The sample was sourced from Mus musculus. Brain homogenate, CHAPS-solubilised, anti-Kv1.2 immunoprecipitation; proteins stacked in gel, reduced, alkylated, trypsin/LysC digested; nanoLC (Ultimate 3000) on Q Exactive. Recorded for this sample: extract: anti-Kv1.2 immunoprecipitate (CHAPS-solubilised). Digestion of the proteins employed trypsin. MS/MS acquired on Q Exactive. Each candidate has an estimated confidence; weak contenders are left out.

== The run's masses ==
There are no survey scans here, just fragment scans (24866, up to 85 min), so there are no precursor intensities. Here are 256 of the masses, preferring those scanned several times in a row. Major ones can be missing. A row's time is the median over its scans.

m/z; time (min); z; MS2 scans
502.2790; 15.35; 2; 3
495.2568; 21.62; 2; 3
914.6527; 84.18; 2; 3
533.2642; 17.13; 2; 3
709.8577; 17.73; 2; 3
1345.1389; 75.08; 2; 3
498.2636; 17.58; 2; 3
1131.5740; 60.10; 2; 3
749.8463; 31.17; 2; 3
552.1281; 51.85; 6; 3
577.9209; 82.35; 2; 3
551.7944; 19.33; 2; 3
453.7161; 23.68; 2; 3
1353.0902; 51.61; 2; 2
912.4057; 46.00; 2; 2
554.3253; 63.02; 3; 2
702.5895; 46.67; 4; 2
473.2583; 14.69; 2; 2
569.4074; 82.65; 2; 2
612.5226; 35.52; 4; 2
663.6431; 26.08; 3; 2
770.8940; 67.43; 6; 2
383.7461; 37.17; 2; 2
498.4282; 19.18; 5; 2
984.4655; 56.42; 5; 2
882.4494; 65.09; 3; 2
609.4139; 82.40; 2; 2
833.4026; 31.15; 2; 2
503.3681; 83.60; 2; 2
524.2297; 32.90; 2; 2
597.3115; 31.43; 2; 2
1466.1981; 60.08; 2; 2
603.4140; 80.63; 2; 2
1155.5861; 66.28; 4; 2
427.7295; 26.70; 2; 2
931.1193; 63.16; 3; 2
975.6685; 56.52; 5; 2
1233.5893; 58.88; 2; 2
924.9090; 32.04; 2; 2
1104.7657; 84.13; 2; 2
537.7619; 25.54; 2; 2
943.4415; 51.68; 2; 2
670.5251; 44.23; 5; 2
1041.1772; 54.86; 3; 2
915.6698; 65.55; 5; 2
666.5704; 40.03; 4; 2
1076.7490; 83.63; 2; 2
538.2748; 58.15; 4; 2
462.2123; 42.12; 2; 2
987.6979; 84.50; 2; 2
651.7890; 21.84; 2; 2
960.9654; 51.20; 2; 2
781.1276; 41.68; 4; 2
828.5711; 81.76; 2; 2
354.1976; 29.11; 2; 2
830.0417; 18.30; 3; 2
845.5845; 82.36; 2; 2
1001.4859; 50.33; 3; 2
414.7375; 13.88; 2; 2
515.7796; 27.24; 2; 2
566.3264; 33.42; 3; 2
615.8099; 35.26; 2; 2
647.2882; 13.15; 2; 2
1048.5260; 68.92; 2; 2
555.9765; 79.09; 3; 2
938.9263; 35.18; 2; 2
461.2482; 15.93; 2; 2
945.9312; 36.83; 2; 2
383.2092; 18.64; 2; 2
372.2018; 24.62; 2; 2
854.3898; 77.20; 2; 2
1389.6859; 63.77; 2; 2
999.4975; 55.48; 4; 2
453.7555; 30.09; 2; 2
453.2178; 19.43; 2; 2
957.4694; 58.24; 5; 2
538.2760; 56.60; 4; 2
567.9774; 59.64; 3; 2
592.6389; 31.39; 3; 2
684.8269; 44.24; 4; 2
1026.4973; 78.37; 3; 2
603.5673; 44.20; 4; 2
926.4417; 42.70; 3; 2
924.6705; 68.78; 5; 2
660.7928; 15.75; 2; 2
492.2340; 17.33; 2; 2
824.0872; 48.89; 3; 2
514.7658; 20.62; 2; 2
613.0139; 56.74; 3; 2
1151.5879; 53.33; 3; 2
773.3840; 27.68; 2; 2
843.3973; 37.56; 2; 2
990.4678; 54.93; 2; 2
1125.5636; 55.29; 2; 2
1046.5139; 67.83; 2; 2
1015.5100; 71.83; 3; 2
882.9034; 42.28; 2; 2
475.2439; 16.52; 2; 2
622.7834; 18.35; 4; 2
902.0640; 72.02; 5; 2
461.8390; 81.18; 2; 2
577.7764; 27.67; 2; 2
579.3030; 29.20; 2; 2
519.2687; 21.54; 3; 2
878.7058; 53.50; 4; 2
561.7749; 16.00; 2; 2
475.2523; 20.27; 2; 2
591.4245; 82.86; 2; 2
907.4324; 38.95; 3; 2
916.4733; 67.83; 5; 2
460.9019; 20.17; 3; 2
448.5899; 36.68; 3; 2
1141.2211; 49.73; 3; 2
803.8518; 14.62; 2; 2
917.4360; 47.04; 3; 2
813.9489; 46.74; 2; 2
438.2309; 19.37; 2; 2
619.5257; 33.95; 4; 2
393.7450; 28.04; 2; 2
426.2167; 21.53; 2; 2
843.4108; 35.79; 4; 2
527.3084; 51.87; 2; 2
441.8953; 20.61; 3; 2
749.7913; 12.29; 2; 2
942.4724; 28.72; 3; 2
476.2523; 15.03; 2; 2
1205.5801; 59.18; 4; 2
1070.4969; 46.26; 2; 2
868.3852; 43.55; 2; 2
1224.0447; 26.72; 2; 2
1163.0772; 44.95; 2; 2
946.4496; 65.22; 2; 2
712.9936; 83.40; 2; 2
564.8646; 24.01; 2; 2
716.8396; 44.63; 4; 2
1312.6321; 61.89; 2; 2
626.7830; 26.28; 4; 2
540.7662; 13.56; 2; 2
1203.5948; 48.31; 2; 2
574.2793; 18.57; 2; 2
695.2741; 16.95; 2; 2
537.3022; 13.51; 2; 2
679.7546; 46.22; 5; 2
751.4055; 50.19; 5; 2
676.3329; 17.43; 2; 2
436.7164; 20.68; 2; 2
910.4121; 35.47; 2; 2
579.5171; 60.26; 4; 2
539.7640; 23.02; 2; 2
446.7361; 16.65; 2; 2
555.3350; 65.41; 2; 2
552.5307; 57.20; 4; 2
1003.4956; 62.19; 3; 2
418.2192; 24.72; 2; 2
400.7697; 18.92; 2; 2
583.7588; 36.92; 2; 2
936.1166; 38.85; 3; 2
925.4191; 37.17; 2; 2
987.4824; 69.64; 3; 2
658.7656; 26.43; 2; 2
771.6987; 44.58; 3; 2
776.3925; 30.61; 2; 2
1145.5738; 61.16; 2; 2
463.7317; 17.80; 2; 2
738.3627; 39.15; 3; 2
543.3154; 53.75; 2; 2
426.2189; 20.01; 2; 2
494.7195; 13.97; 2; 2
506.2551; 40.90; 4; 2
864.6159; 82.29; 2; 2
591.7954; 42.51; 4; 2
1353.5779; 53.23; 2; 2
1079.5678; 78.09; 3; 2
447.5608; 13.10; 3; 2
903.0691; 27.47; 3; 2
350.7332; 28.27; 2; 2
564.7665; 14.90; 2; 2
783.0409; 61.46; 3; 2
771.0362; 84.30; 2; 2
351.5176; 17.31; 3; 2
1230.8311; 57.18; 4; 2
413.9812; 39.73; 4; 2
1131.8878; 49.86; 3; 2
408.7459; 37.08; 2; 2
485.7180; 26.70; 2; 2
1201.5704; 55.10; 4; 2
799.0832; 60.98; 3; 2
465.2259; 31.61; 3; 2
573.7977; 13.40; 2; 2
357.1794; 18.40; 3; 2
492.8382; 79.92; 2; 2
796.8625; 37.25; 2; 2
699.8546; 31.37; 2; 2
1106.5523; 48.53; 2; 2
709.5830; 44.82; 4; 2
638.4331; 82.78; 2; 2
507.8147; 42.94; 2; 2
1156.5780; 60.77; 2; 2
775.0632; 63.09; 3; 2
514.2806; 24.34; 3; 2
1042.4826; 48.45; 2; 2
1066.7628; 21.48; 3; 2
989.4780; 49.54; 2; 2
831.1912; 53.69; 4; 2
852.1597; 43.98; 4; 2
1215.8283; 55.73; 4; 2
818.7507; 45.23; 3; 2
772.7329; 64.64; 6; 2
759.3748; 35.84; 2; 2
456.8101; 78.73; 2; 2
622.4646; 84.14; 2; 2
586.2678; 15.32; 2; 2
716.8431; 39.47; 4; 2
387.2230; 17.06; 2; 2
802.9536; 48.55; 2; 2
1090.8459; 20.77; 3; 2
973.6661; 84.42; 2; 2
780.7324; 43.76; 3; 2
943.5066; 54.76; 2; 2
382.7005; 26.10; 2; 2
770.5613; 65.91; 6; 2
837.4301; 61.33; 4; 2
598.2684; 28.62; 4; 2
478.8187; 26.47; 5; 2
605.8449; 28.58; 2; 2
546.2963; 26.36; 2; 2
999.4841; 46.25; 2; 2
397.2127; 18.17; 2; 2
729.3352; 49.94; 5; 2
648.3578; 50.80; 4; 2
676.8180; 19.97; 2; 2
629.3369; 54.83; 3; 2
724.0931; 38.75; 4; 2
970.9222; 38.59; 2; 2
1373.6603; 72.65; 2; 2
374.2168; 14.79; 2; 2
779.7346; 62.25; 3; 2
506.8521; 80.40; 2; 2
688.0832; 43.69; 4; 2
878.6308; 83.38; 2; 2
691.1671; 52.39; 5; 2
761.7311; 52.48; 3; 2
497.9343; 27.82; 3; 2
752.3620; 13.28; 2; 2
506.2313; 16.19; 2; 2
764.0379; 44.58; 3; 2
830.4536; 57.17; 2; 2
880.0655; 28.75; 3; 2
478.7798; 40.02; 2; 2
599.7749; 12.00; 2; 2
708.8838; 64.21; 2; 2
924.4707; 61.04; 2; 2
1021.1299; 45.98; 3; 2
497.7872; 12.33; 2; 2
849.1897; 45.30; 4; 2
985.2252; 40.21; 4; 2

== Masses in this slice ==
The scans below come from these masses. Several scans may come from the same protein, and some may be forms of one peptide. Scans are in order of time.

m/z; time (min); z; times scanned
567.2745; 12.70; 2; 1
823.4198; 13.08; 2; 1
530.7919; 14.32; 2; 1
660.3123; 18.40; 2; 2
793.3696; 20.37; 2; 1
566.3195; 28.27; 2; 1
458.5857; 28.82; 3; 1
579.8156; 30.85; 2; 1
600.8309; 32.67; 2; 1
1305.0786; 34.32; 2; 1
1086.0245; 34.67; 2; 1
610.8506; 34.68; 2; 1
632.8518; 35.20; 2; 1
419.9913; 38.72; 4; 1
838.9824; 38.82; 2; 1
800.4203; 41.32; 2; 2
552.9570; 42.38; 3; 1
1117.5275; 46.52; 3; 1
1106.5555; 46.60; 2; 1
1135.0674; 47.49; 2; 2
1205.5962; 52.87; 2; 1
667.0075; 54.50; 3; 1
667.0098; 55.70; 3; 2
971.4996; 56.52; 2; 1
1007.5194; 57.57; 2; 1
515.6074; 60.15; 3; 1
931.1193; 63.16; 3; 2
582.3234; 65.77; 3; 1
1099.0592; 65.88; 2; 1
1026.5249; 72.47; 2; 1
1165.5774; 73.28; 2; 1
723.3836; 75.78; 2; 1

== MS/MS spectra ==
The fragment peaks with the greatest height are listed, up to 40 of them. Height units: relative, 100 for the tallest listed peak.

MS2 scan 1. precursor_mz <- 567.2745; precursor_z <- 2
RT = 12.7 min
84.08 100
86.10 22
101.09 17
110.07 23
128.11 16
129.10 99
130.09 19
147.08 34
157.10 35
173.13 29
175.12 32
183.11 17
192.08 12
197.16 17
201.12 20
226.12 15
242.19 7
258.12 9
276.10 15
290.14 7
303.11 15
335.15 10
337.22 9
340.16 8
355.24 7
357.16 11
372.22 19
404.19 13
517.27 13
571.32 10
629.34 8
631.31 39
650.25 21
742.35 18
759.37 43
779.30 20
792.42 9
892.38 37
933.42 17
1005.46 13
Peak assignments:
ion	m/z
y1 +R	175.12
y2 +D	290.14
y3 +N	404.19
y4 +L	517.27
y5 +N	631.31
y6 +Q	759.37
b1 +[+43.0058]-L	157.10
y6-NH3	742.35
b3-H2O	357.16
a1	129.10
imm. L/I	86.10
Best match: [+43.0058]-LAM[+15.9949]QNLNDR - 90%
From: Keratin, type I cytoskeletal 20 (Krt20, Q9D312) (or a close relative)

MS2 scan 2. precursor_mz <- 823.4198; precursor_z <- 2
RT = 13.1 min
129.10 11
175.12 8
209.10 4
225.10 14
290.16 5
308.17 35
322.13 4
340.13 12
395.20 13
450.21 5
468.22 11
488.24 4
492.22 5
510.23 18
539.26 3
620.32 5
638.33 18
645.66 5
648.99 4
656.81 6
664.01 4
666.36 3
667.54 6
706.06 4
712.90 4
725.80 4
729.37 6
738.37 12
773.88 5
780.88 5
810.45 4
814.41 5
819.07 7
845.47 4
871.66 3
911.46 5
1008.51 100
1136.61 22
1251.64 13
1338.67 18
Peak assignments:
ion	m/z
y1 +R	175.12
y6	666.36
y9 +GST	911.46
y10 +P	1008.51
y11 +K	1136.61
y12 +D	1251.64
y13 +S	1338.67
y14^2+ +H	738.37
y15^2+ +A	773.88
b3 +VAH	308.17
b4 +S	395.20
b5 +D	510.23
b6 +K	638.33
b3-H2O	290.16
b5-H2O	492.22
b6-H2O	620.32
precursor-H2O^2+	814.41
internal AH	209.10
internal HS	225.10
internal HSD	340.13
internal HSDK	468.22
Best match: VAHSDKPGSTSAVSFR - 99%
From: Vesicle-associated membrane protein-associated protein A (Vapa, Q9WV55)

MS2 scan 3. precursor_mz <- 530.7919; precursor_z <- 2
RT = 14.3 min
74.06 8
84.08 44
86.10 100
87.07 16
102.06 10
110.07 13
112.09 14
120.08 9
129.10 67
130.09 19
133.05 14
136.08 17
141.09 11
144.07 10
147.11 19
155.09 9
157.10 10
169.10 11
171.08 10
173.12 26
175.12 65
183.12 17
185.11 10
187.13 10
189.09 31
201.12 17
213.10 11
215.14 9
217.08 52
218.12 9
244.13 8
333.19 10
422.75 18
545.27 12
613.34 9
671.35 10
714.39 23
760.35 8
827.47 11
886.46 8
Peak assignments: -
Best match: not identified

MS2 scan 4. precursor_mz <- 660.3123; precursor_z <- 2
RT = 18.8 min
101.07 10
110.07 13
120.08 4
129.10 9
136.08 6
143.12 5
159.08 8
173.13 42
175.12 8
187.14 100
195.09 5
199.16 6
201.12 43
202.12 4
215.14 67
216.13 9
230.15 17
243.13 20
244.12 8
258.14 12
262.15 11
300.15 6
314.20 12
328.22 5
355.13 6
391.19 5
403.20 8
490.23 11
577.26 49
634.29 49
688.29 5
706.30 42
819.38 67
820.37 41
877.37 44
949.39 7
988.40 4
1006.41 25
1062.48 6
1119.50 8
Peak assignments:
ion	m/z
y1 +R	175.12
y5	403.20
y6 +S	490.23
y8 +GS	634.29
y10 +GE[+57.0215]	877.37
y11 +E	1006.41
y12 +L	1119.50
b2 +SL	201.12
b3 +L	314.20
y11-H2O	988.40
a2	173.13
internal LEG	300.15
Best match: SLLEGE[+57.0215]GSSGGGGR - 75%
From: Keratin, type I cytoskeletal 10 (KRT10, P13645, Homo sapiens) (or a close relative), a common contaminant, if the peptide is right

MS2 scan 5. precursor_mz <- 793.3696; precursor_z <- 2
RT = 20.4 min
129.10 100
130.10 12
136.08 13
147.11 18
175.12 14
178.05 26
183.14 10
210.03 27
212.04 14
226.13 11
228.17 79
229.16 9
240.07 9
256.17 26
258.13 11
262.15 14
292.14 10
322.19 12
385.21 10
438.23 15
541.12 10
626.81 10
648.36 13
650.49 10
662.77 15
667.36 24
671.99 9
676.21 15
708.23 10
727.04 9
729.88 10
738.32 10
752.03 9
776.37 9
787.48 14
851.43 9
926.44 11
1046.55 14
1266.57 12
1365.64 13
Peak assignments:
ion	m/z
y1 +K	147.11
y3 +YQ	438.23
y7	926.44
b2 +[+57.0215]-VV	256.17
b3 +E	385.21
y11-CH4SO	1365.64
a1	129.10
a2	228.17
imm. Y	136.08
Best match: [+57.0215]-VVEQM[+15.9949]C[+57.0215]VTQYQK - 40%
From: Major prion protein (Prnp, P04925), if the peptide is right

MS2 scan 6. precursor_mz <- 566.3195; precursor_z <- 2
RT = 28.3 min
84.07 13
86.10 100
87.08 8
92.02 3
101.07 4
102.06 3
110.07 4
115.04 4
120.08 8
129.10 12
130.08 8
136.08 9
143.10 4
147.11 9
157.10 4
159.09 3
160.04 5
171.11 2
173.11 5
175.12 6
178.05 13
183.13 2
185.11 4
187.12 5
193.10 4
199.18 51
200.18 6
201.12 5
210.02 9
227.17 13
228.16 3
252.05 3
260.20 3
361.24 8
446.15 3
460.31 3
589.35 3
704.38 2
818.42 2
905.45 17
Peak assignments:
ion	m/z
y1 +K	147.11
y2 +I	260.20
y3 +T	361.24
y4 +V	460.31
y5 +E	589.35
y6 +D	704.38
y7 +N	818.42
y8 +S	905.45
b2 +LL	227.17
y1-H2O	129.10
a2	199.18
internal SNDE	446.15
imm. L/I	86.10
imm. E	102.06
Best match: LLSNDEVTIK - 99%
From: TFG protein (Tfg, Q9Z1A1)

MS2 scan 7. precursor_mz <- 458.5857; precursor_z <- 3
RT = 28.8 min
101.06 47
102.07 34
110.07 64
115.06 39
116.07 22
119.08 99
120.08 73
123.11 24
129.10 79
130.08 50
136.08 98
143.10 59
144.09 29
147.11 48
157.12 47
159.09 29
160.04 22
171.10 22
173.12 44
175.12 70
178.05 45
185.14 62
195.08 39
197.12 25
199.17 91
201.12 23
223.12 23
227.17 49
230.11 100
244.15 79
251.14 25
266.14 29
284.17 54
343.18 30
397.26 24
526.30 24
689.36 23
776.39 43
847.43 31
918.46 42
Peak assignments:
ion	m/z
y2 +HK	284.17
y3 +L	397.26
y4 +E	526.30
y5 +Y	689.36
y6 +S	776.39
y7 +A	847.43
y8 +A	918.46
b2 +TQ	230.11
imm. H	110.07
imm. Y	136.08
Best match: TQILAASYELHK - 99%
From: Spectrin beta chain, non-erythrocytic 1 (Sptbn1, Q62261)

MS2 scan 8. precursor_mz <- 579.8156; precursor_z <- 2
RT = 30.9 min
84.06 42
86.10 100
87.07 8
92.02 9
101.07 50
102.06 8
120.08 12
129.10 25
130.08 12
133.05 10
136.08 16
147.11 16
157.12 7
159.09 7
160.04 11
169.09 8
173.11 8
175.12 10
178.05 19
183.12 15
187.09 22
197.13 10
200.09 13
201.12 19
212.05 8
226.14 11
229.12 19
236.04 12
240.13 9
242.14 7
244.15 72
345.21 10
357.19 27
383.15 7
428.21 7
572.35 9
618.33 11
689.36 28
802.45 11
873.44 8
Peak assignments:
ion	m/z
y5	618.33
y6 +A	689.36
y7 +L	802.45
b2 +LD	229.12
imm. L/I	86.10
imm. Q	101.07
Best match: LDQLAC[+57.0215]TLPK - 90%
From: Leucine-rich repeat and transmembrane domain-containing protein 2 (Lrtm2, Q8BGX3)

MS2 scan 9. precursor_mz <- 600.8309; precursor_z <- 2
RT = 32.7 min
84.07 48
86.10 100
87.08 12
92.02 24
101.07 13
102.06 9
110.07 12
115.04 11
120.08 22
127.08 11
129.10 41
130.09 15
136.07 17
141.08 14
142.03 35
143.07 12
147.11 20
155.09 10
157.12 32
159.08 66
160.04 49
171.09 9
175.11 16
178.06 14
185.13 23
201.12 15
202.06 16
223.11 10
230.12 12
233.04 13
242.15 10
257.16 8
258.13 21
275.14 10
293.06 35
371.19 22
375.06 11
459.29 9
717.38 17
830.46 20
Peak assignments:
ion	m/z
y1 +K	147.11
y4 +ALQ	459.29
y6 +EE	717.38
y7 +L	830.46
b2 +[+57.0215]-LA	242.15
b3 +E	371.19
y1-NH3	130.09
imm. L/I	86.10
Best match: [+57.0215]-LAELEEALQK - 25%; LAE[+57.0215]LEEALQK - 15%
From: Keratin, type II cytoskeletal 5 (KRT5, P13647, Homo sapiens) (or a close relative), a common contaminant, if the peptide is right

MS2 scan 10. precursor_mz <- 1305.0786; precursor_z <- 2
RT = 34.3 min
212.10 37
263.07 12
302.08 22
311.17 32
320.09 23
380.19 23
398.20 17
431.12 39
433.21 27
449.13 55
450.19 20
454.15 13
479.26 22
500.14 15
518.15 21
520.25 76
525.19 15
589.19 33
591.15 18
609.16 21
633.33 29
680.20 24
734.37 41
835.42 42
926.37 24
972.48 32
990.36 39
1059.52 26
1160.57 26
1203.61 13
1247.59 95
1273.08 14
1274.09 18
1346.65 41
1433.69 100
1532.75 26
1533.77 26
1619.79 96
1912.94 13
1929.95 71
Peak assignments:
ion	m/z
y5	433.21
y6 +S	520.25
y7 +I	633.33
y8 +T	734.37
y9 +T	835.42
y10 +H	972.48
y11 +S	1059.52
y12 +T	1160.57
y13 +S	1247.59
y14 +V	1346.65
y15 +S	1433.69
y16 +V	1532.75
y17 +S	1619.79
y20 +PNV	1929.95
b2 +[+27.9949]-M[+15.9949]S	263.07
b3 +G	320.09
b4 +E	449.13
b5 +C[+57.0215]	609.16
b6 +A	680.20
b9 +PNV	990.36
y20-NH3	1912.94
b3-H2O	302.08
b4-H2O	431.12
b5-H2O	591.15
precursor-CH4SO^2+	1273.08
internal PN	212.10
internal PNV	311.17
internal PNVS	398.20
Best match: [+27.9949]-M[+15.9949]SGEC[+57.0215]APNVSVSVSTSHTTISGGGSR - 65%; M[+15.9949]S[+27.9949]GEC[+57.0215]APNVSVSVSTSHTTISGGGSR - 25%
From: Keratin, type II cytoskeletal 1 (KRT1, P04264, Homo sapiens) (or a close relative), a common contaminant

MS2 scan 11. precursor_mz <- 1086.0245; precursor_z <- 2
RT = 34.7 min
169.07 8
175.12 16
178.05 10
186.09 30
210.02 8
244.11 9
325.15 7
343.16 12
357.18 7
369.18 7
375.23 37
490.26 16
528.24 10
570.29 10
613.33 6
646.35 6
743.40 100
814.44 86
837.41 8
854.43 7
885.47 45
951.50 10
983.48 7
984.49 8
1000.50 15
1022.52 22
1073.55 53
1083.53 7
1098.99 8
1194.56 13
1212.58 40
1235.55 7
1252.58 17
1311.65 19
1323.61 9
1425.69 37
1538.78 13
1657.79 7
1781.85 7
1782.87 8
Peak assignments: -
Best match: unidentified

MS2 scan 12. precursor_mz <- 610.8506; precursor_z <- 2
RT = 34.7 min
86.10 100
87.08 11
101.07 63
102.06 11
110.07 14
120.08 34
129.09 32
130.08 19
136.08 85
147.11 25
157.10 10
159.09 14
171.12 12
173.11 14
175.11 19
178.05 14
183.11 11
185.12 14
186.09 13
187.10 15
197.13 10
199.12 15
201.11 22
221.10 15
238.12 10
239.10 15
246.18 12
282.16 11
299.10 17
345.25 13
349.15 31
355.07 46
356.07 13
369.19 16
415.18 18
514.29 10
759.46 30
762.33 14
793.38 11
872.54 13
Peak assignments:
ion	m/z
y2 +VK	246.18
y3 +V	345.25
y7	759.46
y8 +I	872.54
b3 +YGQ	349.15
imm. L/I	86.10
imm. Q	101.07
imm. Y	136.08
Best match: YGQISEVVVVK - 90%
From: Cold-inducible RNA-binding protein (Cirbp, P60824)

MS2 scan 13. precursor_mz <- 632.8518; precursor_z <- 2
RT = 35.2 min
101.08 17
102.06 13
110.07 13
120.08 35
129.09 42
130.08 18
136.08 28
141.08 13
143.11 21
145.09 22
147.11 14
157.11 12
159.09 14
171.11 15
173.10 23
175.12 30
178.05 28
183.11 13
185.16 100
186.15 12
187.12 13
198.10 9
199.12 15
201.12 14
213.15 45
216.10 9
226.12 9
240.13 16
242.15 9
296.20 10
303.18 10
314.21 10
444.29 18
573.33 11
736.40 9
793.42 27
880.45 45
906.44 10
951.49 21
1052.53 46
Peak assignments:
ion	m/z
y1 +R	175.12
y4 +GVL	444.29
y5 +E	573.33
y6 +Y	736.40
y7 +G	793.42
y8 +S	880.45
y9 +A	951.49
y10 +T	1052.53
b3 +LVT	314.21
y1-H2O	157.11
b3-H2O	296.20
internal ASG	216.10
imm. Y	136.08
Best match: LVTASGYEGVLR - 99%
From: E3 ubiquitin-protein ligase DTX1 (Dtx1, Q61010)

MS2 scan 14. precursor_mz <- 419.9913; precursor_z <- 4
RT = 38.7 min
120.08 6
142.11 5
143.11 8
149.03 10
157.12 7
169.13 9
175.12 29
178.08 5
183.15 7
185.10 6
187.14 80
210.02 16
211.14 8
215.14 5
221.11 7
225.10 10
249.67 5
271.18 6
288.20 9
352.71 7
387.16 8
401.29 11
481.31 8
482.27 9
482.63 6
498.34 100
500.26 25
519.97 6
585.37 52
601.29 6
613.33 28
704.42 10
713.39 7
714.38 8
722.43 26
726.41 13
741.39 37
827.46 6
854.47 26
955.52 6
Peak assignments:
ion	m/z
y1 +R	175.12
y2 +L	288.20
y3 +L	401.29
y4 +P	498.34
y4^2+	249.67
y5 +S	585.37
y6 +H	722.43
b2 +TL	215.14
b5 +DRD	601.29
b6 +L	714.38
b7 +L	827.46
b8 +Q	955.52
y2-NH3	271.18
y4-NH3	481.31
y6-H2O	704.42
y6-H2O^2+	352.71
a2	187.14
internal PL-CO	183.15
internal PL	211.14
internal HS	225.10
internal DRD	387.16
Best match: TLDRDLLQHSPLLR - 99%
From: Leucine-rich repeat and transmembrane domain-containing protein 2 (Lrtm2, Q8BGX3)

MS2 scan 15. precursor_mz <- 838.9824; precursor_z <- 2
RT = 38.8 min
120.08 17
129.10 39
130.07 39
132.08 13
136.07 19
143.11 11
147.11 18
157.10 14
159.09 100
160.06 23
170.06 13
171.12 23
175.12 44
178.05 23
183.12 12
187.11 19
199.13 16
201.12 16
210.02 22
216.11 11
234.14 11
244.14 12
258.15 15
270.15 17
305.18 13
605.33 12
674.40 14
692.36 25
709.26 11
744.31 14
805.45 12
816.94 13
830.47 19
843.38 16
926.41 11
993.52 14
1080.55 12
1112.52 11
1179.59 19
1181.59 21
Peak assignments:
ion	m/z
y1 +R	175.12
y11^2+	674.40
b10	1179.59
precursor-NH3^2+	830.47
Best match: TLDRDLLQHSPLLR - 60%
From: Leucine-rich repeat and transmembrane domain-containing protein 2 (Lrtm2, Q8BGX3), if the peptide is right

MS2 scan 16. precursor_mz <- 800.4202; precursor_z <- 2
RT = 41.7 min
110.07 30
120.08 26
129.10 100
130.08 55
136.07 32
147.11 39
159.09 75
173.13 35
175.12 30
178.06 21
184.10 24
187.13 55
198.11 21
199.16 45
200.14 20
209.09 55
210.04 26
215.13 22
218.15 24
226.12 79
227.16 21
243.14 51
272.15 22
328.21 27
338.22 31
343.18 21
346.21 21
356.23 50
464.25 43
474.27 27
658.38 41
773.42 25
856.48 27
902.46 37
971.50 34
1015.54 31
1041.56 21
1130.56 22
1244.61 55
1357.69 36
Peak assignments:
ion	m/z
y2 +AK	218.15
y3 +Q	346.21
y4 +Q	474.27
y6 +AL	658.38
y7 +D	773.42
y8 +E	902.46
y9 +L	1015.54
y10 +D	1130.56
y11 +N	1244.61
y12 +L	1357.69
b2 +NK	243.14
b3 +L	356.23
y2-H2O	200.14
b2-NH3	226.12
b3-H2O	338.22
Best match: NKLNDLEDALQQAK - 99%
From: Keratin, type II cytoskeletal 1 (KRT1, P04264, Homo sapiens) (or a close relative), a common contaminant

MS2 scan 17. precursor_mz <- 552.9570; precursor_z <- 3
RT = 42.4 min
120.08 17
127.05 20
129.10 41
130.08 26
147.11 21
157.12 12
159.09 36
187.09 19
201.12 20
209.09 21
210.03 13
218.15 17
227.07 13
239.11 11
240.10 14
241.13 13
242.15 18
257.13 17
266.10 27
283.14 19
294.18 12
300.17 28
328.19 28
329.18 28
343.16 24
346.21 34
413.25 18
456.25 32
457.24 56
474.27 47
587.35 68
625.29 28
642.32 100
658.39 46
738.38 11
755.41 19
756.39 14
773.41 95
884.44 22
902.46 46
Peak assignments:
ion	m/z
y1 +K	147.11
y2 +A	218.15
y3 +Q	346.21
y4 +Q	474.27
y5 +L	587.35
y5^2+	294.18
y6 +A	658.39
y7 +D	773.41
y8 +E	902.46
b2 +[+57.0215]-NK	300.17
b3 +L	413.25
b5 +ND	642.32
b6 +L	755.41
b7 +E	884.44
y2-NH3	201.12
y3-NH3	329.18
y4-H2O	456.25
y4-NH3	457.24
y7-NH3	756.39
b2-NH3	283.14
b5-NH3	625.29
b6-NH3	738.38
internal LND	343.16
Best match: [+57.0215]-NKLNDLEDALQQAK - 40%; NK[+57.0215]LNDLEDALQQAK - 30%
From: Keratin, type II cytoskeletal 1 (KRT1, P04264, Homo sapiens) (or a close relative), a common contaminant, if the peptide is right

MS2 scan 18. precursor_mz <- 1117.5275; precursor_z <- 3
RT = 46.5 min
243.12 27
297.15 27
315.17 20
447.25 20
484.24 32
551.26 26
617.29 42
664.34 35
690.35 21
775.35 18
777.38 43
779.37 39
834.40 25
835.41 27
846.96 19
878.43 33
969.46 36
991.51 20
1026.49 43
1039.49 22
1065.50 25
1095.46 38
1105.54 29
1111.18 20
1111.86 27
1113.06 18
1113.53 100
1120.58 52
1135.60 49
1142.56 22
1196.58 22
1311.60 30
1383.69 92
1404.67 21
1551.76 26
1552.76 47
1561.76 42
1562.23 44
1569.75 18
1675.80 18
Peak assignments:
ion	m/z
y5	617.29
y7 +SA	775.35
y9 +PP	969.46
y10 +G	1026.49
y11 +S	1113.53
y21-NH3^2+	1065.50
precursor-NH3^3+	1111.18
internal QVS-H2O	297.15
internal QVS	315.17
Best match: NQDEINKNVM[+15.9949]SAFGLTDDQVSGPPSAPTEDR at M+2 - 45%
From: TFG protein (Tfg, Q9Z1A1), if the peptide is right

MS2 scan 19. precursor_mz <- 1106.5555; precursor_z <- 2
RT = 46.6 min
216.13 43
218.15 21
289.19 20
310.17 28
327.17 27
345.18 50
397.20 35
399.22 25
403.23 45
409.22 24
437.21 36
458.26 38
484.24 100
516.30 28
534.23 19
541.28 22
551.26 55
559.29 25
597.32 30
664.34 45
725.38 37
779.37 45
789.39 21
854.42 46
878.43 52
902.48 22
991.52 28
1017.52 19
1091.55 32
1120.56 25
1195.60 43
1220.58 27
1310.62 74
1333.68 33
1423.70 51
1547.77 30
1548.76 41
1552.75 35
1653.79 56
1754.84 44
Peak assignments:
ion	m/z
y3 +SYK	397.20
y4 +S	484.24
y5 +I	597.32
y6 +Q	725.38
y7 +E	854.42
y9^2+ +NI	541.28
y10 +N	1195.60
y11 +D	1310.62
y12 +I	1423.70
y13 +E	1552.75
y14 +T	1653.79
y15 +T	1754.84
b2 +SK	216.13
b3 +E	345.18
b4 +L	458.26
b7 +TTE	789.39
b8 +I	902.48
b9 +D	1017.52
b3-H2O	327.17
Best match: SKELTTEIDNNIEQISSYK - 99%
From: Keratin, type I cytoskeletal 10 (KRT10, P13645, Homo sapiens) (or a close relative), a common contaminant

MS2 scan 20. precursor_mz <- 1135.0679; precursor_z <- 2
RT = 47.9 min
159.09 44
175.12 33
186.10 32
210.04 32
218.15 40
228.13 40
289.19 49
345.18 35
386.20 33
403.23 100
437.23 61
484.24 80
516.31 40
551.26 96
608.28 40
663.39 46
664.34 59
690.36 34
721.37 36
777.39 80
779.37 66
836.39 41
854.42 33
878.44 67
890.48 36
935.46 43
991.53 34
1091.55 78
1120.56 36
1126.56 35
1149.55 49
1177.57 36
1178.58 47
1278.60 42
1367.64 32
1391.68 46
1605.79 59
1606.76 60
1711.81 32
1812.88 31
Peak assignments:
ion	m/z
y4	484.24
y7 +EQI	854.42
y11	1367.64
y18^2+	1091.55
b3 +SKE	345.18
y10-H2O	1177.57
precursor-NH3^2+	1126.56
y10-H2O isotope	1178.58
Best match: SKELTTEID[+57.0215]NNIEQISSYK - 35%
From: Keratin, type I cytoskeletal 10 (KRT10, P13645, Homo sapiens) (or a close relative), a common contaminant, if the peptide is right

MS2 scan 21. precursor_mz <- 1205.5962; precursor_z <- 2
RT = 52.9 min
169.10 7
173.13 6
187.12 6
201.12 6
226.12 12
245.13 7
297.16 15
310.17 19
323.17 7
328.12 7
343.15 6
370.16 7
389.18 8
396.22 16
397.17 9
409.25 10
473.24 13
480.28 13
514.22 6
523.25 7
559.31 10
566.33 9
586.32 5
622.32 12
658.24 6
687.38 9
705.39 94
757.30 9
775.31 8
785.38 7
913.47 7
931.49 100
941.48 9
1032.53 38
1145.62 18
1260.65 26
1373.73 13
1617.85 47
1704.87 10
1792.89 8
Peak assignments:
ion	m/z
y3 +VYK	409.25
y4 +A	480.28
y7 +PGA	705.39
y9 +PE	931.49
y10 +T	1032.53
y11 +L	1145.62
y12 +D	1260.65
y13 +L	1373.73
y15 +PF	1617.85
y16 +S	1704.87
y9-H2O	913.47
y12-NH3^2+	622.32
b3-H2O	226.12
b7-H2O	514.22
b10-H2O	775.31
internal PF	245.13
internal PGAA	297.16
internal PGAAV	396.22
internal PFLD	473.24
internal PEPGAA	523.25
internal PFLDL	586.32
Best match: VSGGSGSSSSPFLDLTPEPGAAVYK - 90%
From: PH and SEC7 domain-containing protein 1 (Psd, Q5DTT2)

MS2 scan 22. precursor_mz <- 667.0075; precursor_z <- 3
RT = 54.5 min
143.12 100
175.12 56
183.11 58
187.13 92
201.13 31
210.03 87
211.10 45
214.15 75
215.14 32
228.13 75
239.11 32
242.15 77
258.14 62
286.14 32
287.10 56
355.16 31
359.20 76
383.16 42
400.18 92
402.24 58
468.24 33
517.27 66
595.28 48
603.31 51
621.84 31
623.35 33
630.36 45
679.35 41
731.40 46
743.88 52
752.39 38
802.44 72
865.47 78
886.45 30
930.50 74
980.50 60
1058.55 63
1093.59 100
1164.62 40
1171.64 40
Peak assignments:
ion	m/z
y1 +R	175.12
y5	603.31
y6 +K	731.40
y7 +A	802.44
y8 +Q	930.50
y9 +Q	1058.55
y10 +L	1171.64
y11^2+ +A	621.84
y12^2+ +D	679.35
y13^2+ +E	743.88
y15^2+ +D[+57.0215]L	886.45
b2 +LN	228.13
b3 +D[+57.0215]	400.18
b3-NH3	383.16
Best match: LND[+57.0215]LEDALQQAKEDLAR - 90%
From: Keratin, type II cytoskeletal 1 (KRT1, P04264, Homo sapiens) (or a close relative), a common contaminant

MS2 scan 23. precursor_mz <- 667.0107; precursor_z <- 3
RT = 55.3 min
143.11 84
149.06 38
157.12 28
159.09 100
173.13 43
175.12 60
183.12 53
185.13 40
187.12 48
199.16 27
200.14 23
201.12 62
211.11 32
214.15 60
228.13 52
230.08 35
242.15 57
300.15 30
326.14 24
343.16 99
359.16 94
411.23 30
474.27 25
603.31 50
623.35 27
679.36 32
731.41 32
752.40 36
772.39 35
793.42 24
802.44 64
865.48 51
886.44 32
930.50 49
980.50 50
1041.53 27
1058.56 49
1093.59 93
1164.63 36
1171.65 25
The same precursor as scan 22. A modification may sit on another residue here, which would move the fragments between the two sites. Shared peaks include scan 22's y5, y6, y7, y8, y9, y10, y12^2+ and y15^2+.
Peak assignments:
ion	m/z
y1 +R	175.12
y4 +DLA	474.27
y5 +E	603.31
y6 +K	731.41
y7 +A	802.44
y8 +Q	930.50
y9 +Q	1058.56
y10 +L	1171.65
y12^2+ +DA	679.36
y13^2+ +E[+57.0215]	772.39
y15^2+ +DL	886.44
b2 +LN	228.13
b3 +D	343.16
y9-NH3	1041.53
b2-NH3	211.11
internal DAL	300.15
Best match: LNDLE[+57.0215]DALQQAKEDLAR - 85%
From: Keratin, type II cytoskeletal 1 (KRT1, P04264, Homo sapiens) (or a close relative), a common contaminant

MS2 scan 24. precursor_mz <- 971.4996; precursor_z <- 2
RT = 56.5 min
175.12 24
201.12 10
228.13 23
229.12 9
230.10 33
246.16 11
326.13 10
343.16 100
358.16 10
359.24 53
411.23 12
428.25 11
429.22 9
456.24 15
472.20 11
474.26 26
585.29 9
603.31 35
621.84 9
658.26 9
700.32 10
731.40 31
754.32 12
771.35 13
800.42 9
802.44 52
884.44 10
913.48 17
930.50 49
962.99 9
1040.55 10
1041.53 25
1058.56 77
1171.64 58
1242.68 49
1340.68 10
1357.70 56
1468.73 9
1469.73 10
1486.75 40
Against scan 22, this peptide measures about 57.02 Da lighter. Shared peaks include that scan's y1, y5, y6, y7, y8, y9, y10 and y11^2+. Shifted by that mass: scan 22's b3 to 343.16.
Peak assignments:
ion	m/z
y1 +R	175.12
y2 +A	246.16
y3 +L	359.24
y4 +D	474.26
y5 +E	603.31
y6 +K	731.40
y7 +A	802.44
y8 +Q	930.50
y9 +Q	1058.56
y10 +L	1171.64
y11 +A	1242.68
y11^2+	621.84
y12 +D	1357.70
y13 +E	1486.75
y14^2+ +L	800.42
b2 +LN	228.13
b3 +D	343.16
b5 +LE	585.29
b6 +D	700.32
b7 +A	771.35
b8 +L	884.44
b13	1468.73
y8-NH3	913.48
y9-H2O	1040.55
y9-NH3	1041.53
y12-NH3	1340.68
y13-NH3	1469.73
b3-NH3	326.13
b7-NH3	754.32
precursor-NH3^2+	962.99
internal DL-CO	201.12
internal DL	229.12
internal DLE	358.16
internal NDLE	472.20
Best match: LNDLEDALQQAKEDLAR - 99%
From: Keratin, type II cytoskeletal 1 (KRT1, P04264, Homo sapiens) (or a close relative), a common contaminant

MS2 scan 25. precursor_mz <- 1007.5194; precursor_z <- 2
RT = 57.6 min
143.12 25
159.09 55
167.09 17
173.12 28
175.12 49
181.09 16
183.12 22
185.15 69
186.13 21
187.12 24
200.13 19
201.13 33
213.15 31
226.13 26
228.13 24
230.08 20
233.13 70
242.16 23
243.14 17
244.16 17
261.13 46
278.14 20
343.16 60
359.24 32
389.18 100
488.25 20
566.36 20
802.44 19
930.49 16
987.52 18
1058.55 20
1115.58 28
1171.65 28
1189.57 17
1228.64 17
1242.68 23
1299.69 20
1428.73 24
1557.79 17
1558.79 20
Peak assignments: -
Best match: none found

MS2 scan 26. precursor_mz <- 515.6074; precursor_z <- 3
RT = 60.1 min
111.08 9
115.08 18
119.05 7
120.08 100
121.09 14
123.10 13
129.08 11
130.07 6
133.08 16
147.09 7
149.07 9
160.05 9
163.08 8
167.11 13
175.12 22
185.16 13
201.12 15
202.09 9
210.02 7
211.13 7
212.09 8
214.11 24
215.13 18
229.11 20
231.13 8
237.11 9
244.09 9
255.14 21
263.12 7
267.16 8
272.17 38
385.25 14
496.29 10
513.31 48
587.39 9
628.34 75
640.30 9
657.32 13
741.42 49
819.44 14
Peak assignments:
ion	m/z
y1 +R	175.12
y2 +P	272.17
y3 +L	385.25
y4 +Q	513.31
y5 +D	628.34
y6 +L	741.42
b6	657.32
y2-NH3	255.14
y4-NH3	496.29
b6-NH3	640.30
a2	201.12
internal DQ	244.09
imm. F	120.08
Best match: LDLSNNFLDQLPR - 99%
From: Leucine-rich repeat and transmembrane domain-containing protein 2 (Lrtm2, Q8BGX3)

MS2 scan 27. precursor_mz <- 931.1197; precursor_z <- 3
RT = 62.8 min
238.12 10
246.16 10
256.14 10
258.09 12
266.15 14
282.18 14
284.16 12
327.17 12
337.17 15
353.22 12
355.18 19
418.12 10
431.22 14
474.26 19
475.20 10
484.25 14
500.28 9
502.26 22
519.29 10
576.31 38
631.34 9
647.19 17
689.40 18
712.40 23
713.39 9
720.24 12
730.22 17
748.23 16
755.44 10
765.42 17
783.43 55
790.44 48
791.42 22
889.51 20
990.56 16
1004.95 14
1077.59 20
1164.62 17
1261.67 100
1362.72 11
Peak assignments:
ion	m/z
y4	519.29
y5 +G	576.31
y6 +L	689.40
y7 +T	790.44
y8 +V	889.51
y9 +T	990.56
y10 +S	1077.59
y11 +S	1164.62
y12 +P	1261.67
y12^2+	631.34
y13 +T	1362.72
y18^2+	1004.95
b5	502.26
b7 +PL	712.40
b8 +A	783.43
b5-H2O	484.25
b8-H2O	765.42
a8	755.44
internal PC[+57.0215]	258.09
internal PSV-H2O	266.15
internal PLA	282.18
internal PSV	284.16
internal PSVF	431.22
internal PC[+57.0215]C[+57.0215]GD[+57.0215]	647.19
internal PC[+57.0215]C[+57.0215]GD[+57.0215]T	748.23
Best match: APSVFPLAPC[+57.0215]C[+57.0215]GD[+57.0215]TPSSTVTLGC[+57.0215]LVK - 70%

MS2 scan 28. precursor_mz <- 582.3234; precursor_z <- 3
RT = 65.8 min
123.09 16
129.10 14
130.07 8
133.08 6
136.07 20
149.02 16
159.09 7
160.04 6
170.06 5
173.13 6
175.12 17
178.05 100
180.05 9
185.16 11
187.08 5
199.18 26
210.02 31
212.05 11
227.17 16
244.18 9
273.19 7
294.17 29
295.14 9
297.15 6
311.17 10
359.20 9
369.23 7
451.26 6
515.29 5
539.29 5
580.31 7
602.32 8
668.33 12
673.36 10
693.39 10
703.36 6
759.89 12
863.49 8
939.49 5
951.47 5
Peak assignments:
ion	m/z
y1 +R	175.12
y3 +YL	451.26
y4 +E	580.31
y5 +L	693.39
y7 +GL	863.49
b5	539.29
b6 +E	668.33
b9 +LTG	939.49
imm. Y	136.07
Best match: RGVPEELTGLLEYLR - 99%
From: Transient receptor potential cation channel subfamily V member 2 (Trpv2, Q9WTR1)

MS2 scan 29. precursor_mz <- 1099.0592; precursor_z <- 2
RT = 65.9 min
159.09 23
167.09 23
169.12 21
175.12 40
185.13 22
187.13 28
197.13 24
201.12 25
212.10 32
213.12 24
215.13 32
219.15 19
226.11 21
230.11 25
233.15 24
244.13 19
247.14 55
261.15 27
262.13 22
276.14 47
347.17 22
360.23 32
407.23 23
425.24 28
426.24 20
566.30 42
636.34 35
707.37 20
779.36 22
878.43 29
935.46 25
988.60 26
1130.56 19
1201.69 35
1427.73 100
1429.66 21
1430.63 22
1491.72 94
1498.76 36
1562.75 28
Peak assignments:
ion	m/z
y1 +R	175.12
y12	1491.72
y13 +A	1562.75
b2 +VF	247.14
b3 +L	360.23
y9-CH4SO	1130.56
y12-CH4SO	1427.73
y13-CH4SO	1498.76
a2	219.15
internal FQA	347.17
Best match: VFLFQAPSLEQM[+15.9949]QSWITR - 90%
From: PH and SEC7 domain-containing protein 1 (Psd, Q5DTT2)

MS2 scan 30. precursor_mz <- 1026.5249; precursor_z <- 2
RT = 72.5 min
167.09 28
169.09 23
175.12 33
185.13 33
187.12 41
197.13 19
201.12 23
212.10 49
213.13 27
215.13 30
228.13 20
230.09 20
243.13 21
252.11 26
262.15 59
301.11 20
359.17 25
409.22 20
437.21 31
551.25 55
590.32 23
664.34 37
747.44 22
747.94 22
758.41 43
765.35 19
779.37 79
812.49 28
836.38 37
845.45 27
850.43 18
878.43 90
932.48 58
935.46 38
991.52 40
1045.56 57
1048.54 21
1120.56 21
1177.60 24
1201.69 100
Peak assignments:
ion	m/z
y1 +R	175.12
y10	1045.56
y11 +R	1201.69
b2 +IS	201.12
b11	1177.60
Best match: ISIAEGIERGIVDSITGQR and a calcium ion in place of two protons (+37.947 Da), position not fixed by the fragments - 40%
From: Desmoplakin (Dsp, E9Q557), if the peptide is right

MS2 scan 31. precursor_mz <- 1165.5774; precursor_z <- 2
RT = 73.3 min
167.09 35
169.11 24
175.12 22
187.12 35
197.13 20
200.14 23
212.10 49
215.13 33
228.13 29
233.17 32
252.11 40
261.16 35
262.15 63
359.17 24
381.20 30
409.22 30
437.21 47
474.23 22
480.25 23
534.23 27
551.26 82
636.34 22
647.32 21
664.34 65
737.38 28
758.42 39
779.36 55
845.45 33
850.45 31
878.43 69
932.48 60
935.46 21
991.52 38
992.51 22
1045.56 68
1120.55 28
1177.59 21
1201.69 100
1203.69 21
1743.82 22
Peak assignments:
ion	m/z
y6	737.38
y11^2+	647.32
y15	1743.82
b2 +LF	261.16
a2	233.17
Best match: LFVGGLSFDTN[+0.9840]EQALEQVFSK - 20%; LFVGGLSFDTNEQ[+0.9840]ALEQVFSK - 10%
From: Cold-inducible RNA-binding protein (Cirbp, P60824), if the peptide is right

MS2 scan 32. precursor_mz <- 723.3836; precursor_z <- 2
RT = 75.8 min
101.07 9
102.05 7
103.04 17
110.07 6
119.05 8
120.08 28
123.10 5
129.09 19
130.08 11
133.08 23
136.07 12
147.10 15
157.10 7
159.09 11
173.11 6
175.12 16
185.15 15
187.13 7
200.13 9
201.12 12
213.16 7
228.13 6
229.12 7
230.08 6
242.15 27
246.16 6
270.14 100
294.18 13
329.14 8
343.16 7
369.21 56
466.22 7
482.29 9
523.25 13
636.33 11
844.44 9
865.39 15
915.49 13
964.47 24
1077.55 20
Peak assignments:
ion	m/z
y2 +FK	294.18
y4 +GD	466.22
y5 +G	523.25
y6 +L	636.33
y8 +ND	865.39
y9 +V	964.47
y10 +I	1077.55
b3 +[+27.9949]-GAL	270.14
b4 +V	369.21
b5 +I	482.29
a3	242.15
internal DL-CO	201.12
internal LV	213.16
internal LGG	228.13
internal DL	229.12
internal ND	230.08
internal VND	329.14
internal NDL	343.16
imm. F	120.08
Best match: [+27.9949]-GALVIVNDLGGDFK - 85%
From: Peroxisomal multifunctional enzyme type 2 (Hsd17b4, P51660)

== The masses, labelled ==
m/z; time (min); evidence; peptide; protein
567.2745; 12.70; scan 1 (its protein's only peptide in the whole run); [+43.0058]-LAM[+15.9949]QNLNDR; Krt20 (or a close relative) (rests on one peptide)
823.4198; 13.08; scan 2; VAHSDKPGSTSAVSFR; Vapa
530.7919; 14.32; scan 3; unlabelled; -
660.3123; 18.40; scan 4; SLLEGE[+57.0215]GSSGGGGR (uncertain); KRT10 of Homo sapiens (or a close relative), a contaminant, if the peptide is right
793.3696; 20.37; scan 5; [+57.0215]-VVEQM[+15.9949]C[+57.0215]VTQYQK (only a guess); Prnp, if the peptide is right
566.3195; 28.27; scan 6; LLSNDEVTIK; Tfg
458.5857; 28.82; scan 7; TQILAASYELHK; Sptbn1
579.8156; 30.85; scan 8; LDQLAC[+57.0215]TLPK; Lrtm2
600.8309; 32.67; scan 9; [+57.0215]-LAELEEALQK (only a guess); KRT5 of Homo sapiens (or a close relative), a contaminant, if the peptide is right
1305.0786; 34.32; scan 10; [+27.9949]-M[+15.9949]SGEC[+57.0215]APNVSVSVSTSHTTISGGGSR (site uncertain); KRT1 of Homo sapiens (or a close relative), a contaminant
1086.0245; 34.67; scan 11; unlabelled; -
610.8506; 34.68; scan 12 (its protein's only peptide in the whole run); YGQISEVVVVK; Cirbp (rests on one peptide)
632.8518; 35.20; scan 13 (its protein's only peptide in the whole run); LVTASGYEGVLR; Dtx1 (rests on one peptide)
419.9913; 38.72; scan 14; TLDRDLLQHSPLLR; Lrtm2
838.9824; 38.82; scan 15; TLDRDLLQHSPLLR (uncertain); Lrtm2, if the peptide is right
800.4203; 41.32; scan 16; NKLNDLEDALQQAK; KRT1 of Homo sapiens (or a close relative), a contaminant
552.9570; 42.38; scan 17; [+57.0215]-NKLNDLEDALQQAK (only a guess); KRT1 of Homo sapiens (or a close relative), a contaminant, if the peptide is right
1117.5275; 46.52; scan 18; NQDEINKNVM[+15.9949]SAFGLTDDQVSGPPSAPTEDR at M+2 (only a guess); Tfg, if the peptide is right
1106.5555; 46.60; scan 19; SKELTTEIDNNIEQISSYK; KRT10 of Homo sapiens (or a close relative), a contaminant
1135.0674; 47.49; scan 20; SKELTTEID[+57.0215]NNIEQISSYK (only a guess); KRT10 of Homo sapiens (or a close relative), a contaminant, if the peptide is right
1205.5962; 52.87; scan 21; VSGGSGSSSSPFLDLTPEPGAAVYK; Psd
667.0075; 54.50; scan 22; LND[+57.0215]LEDALQQAKEDLAR; KRT1 of Homo sapiens (or a close relative), a contaminant
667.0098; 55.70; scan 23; LNDLE[+57.0215]DALQQAKEDLAR; KRT1 of Homo sapiens (or a close relative), a contaminant
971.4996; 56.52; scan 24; LNDLEDALQQAKEDLAR; KRT1 of Homo sapiens (or a close relative), a contaminant
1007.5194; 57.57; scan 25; unlabelled; -
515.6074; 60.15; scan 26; LDLSNNFLDQLPR; Lrtm2
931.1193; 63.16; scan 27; APSVFPLAPC[+57.0215]C[+57.0215]GD[+57.0215]TPSSTVTLGC[+57.0215]LVK (uncertain); -
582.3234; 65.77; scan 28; RGVPEELTGLLEYLR; Trpv2
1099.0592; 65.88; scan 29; VFLFQAPSLEQM[+15.9949]QSWITR; Psd
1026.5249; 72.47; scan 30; ISIAEGIERGIVDSITGQR + a calcium ion in place of two protons (+37.947 Da) (site open) (only a guess); Dsp, if the peptide is right
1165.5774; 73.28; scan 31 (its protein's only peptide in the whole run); LFVGGLSFDTN[+0.9840]EQALEQVFSK (only a guess); Cirbp, if the peptide is right (rests on one peptide)
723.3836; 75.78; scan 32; [+27.9949]-GALVIVNDLGGDFK; Hsd17b4

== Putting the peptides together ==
- Scans 8, 14 and 26: 3 peptides of Leucine-rich repeat and transmembrane domain-containing protein 2 (Lrtm2, Q8BGX3). These scans cover residues 97-109, 130-143 and 223-232 of its 370 residues. Scan 15 may belong here too.
- Scans 10, 16, 22, 23 and 24: 3 peptides of Keratin, type II cytoskeletal 1 (KRT1, P04264, Homo sapiens), a common contaminant. These scans cover residues 442-460 and 493-518 of its 644 residues. Scan 17 may belong here too.
- Scans 21 and 29: 2 peptides of PH and SEC7 domain-containing protein 1 (Psd, Q5DTT2). These scans cover residues 735-759 and 846-863 of its 1024 residues.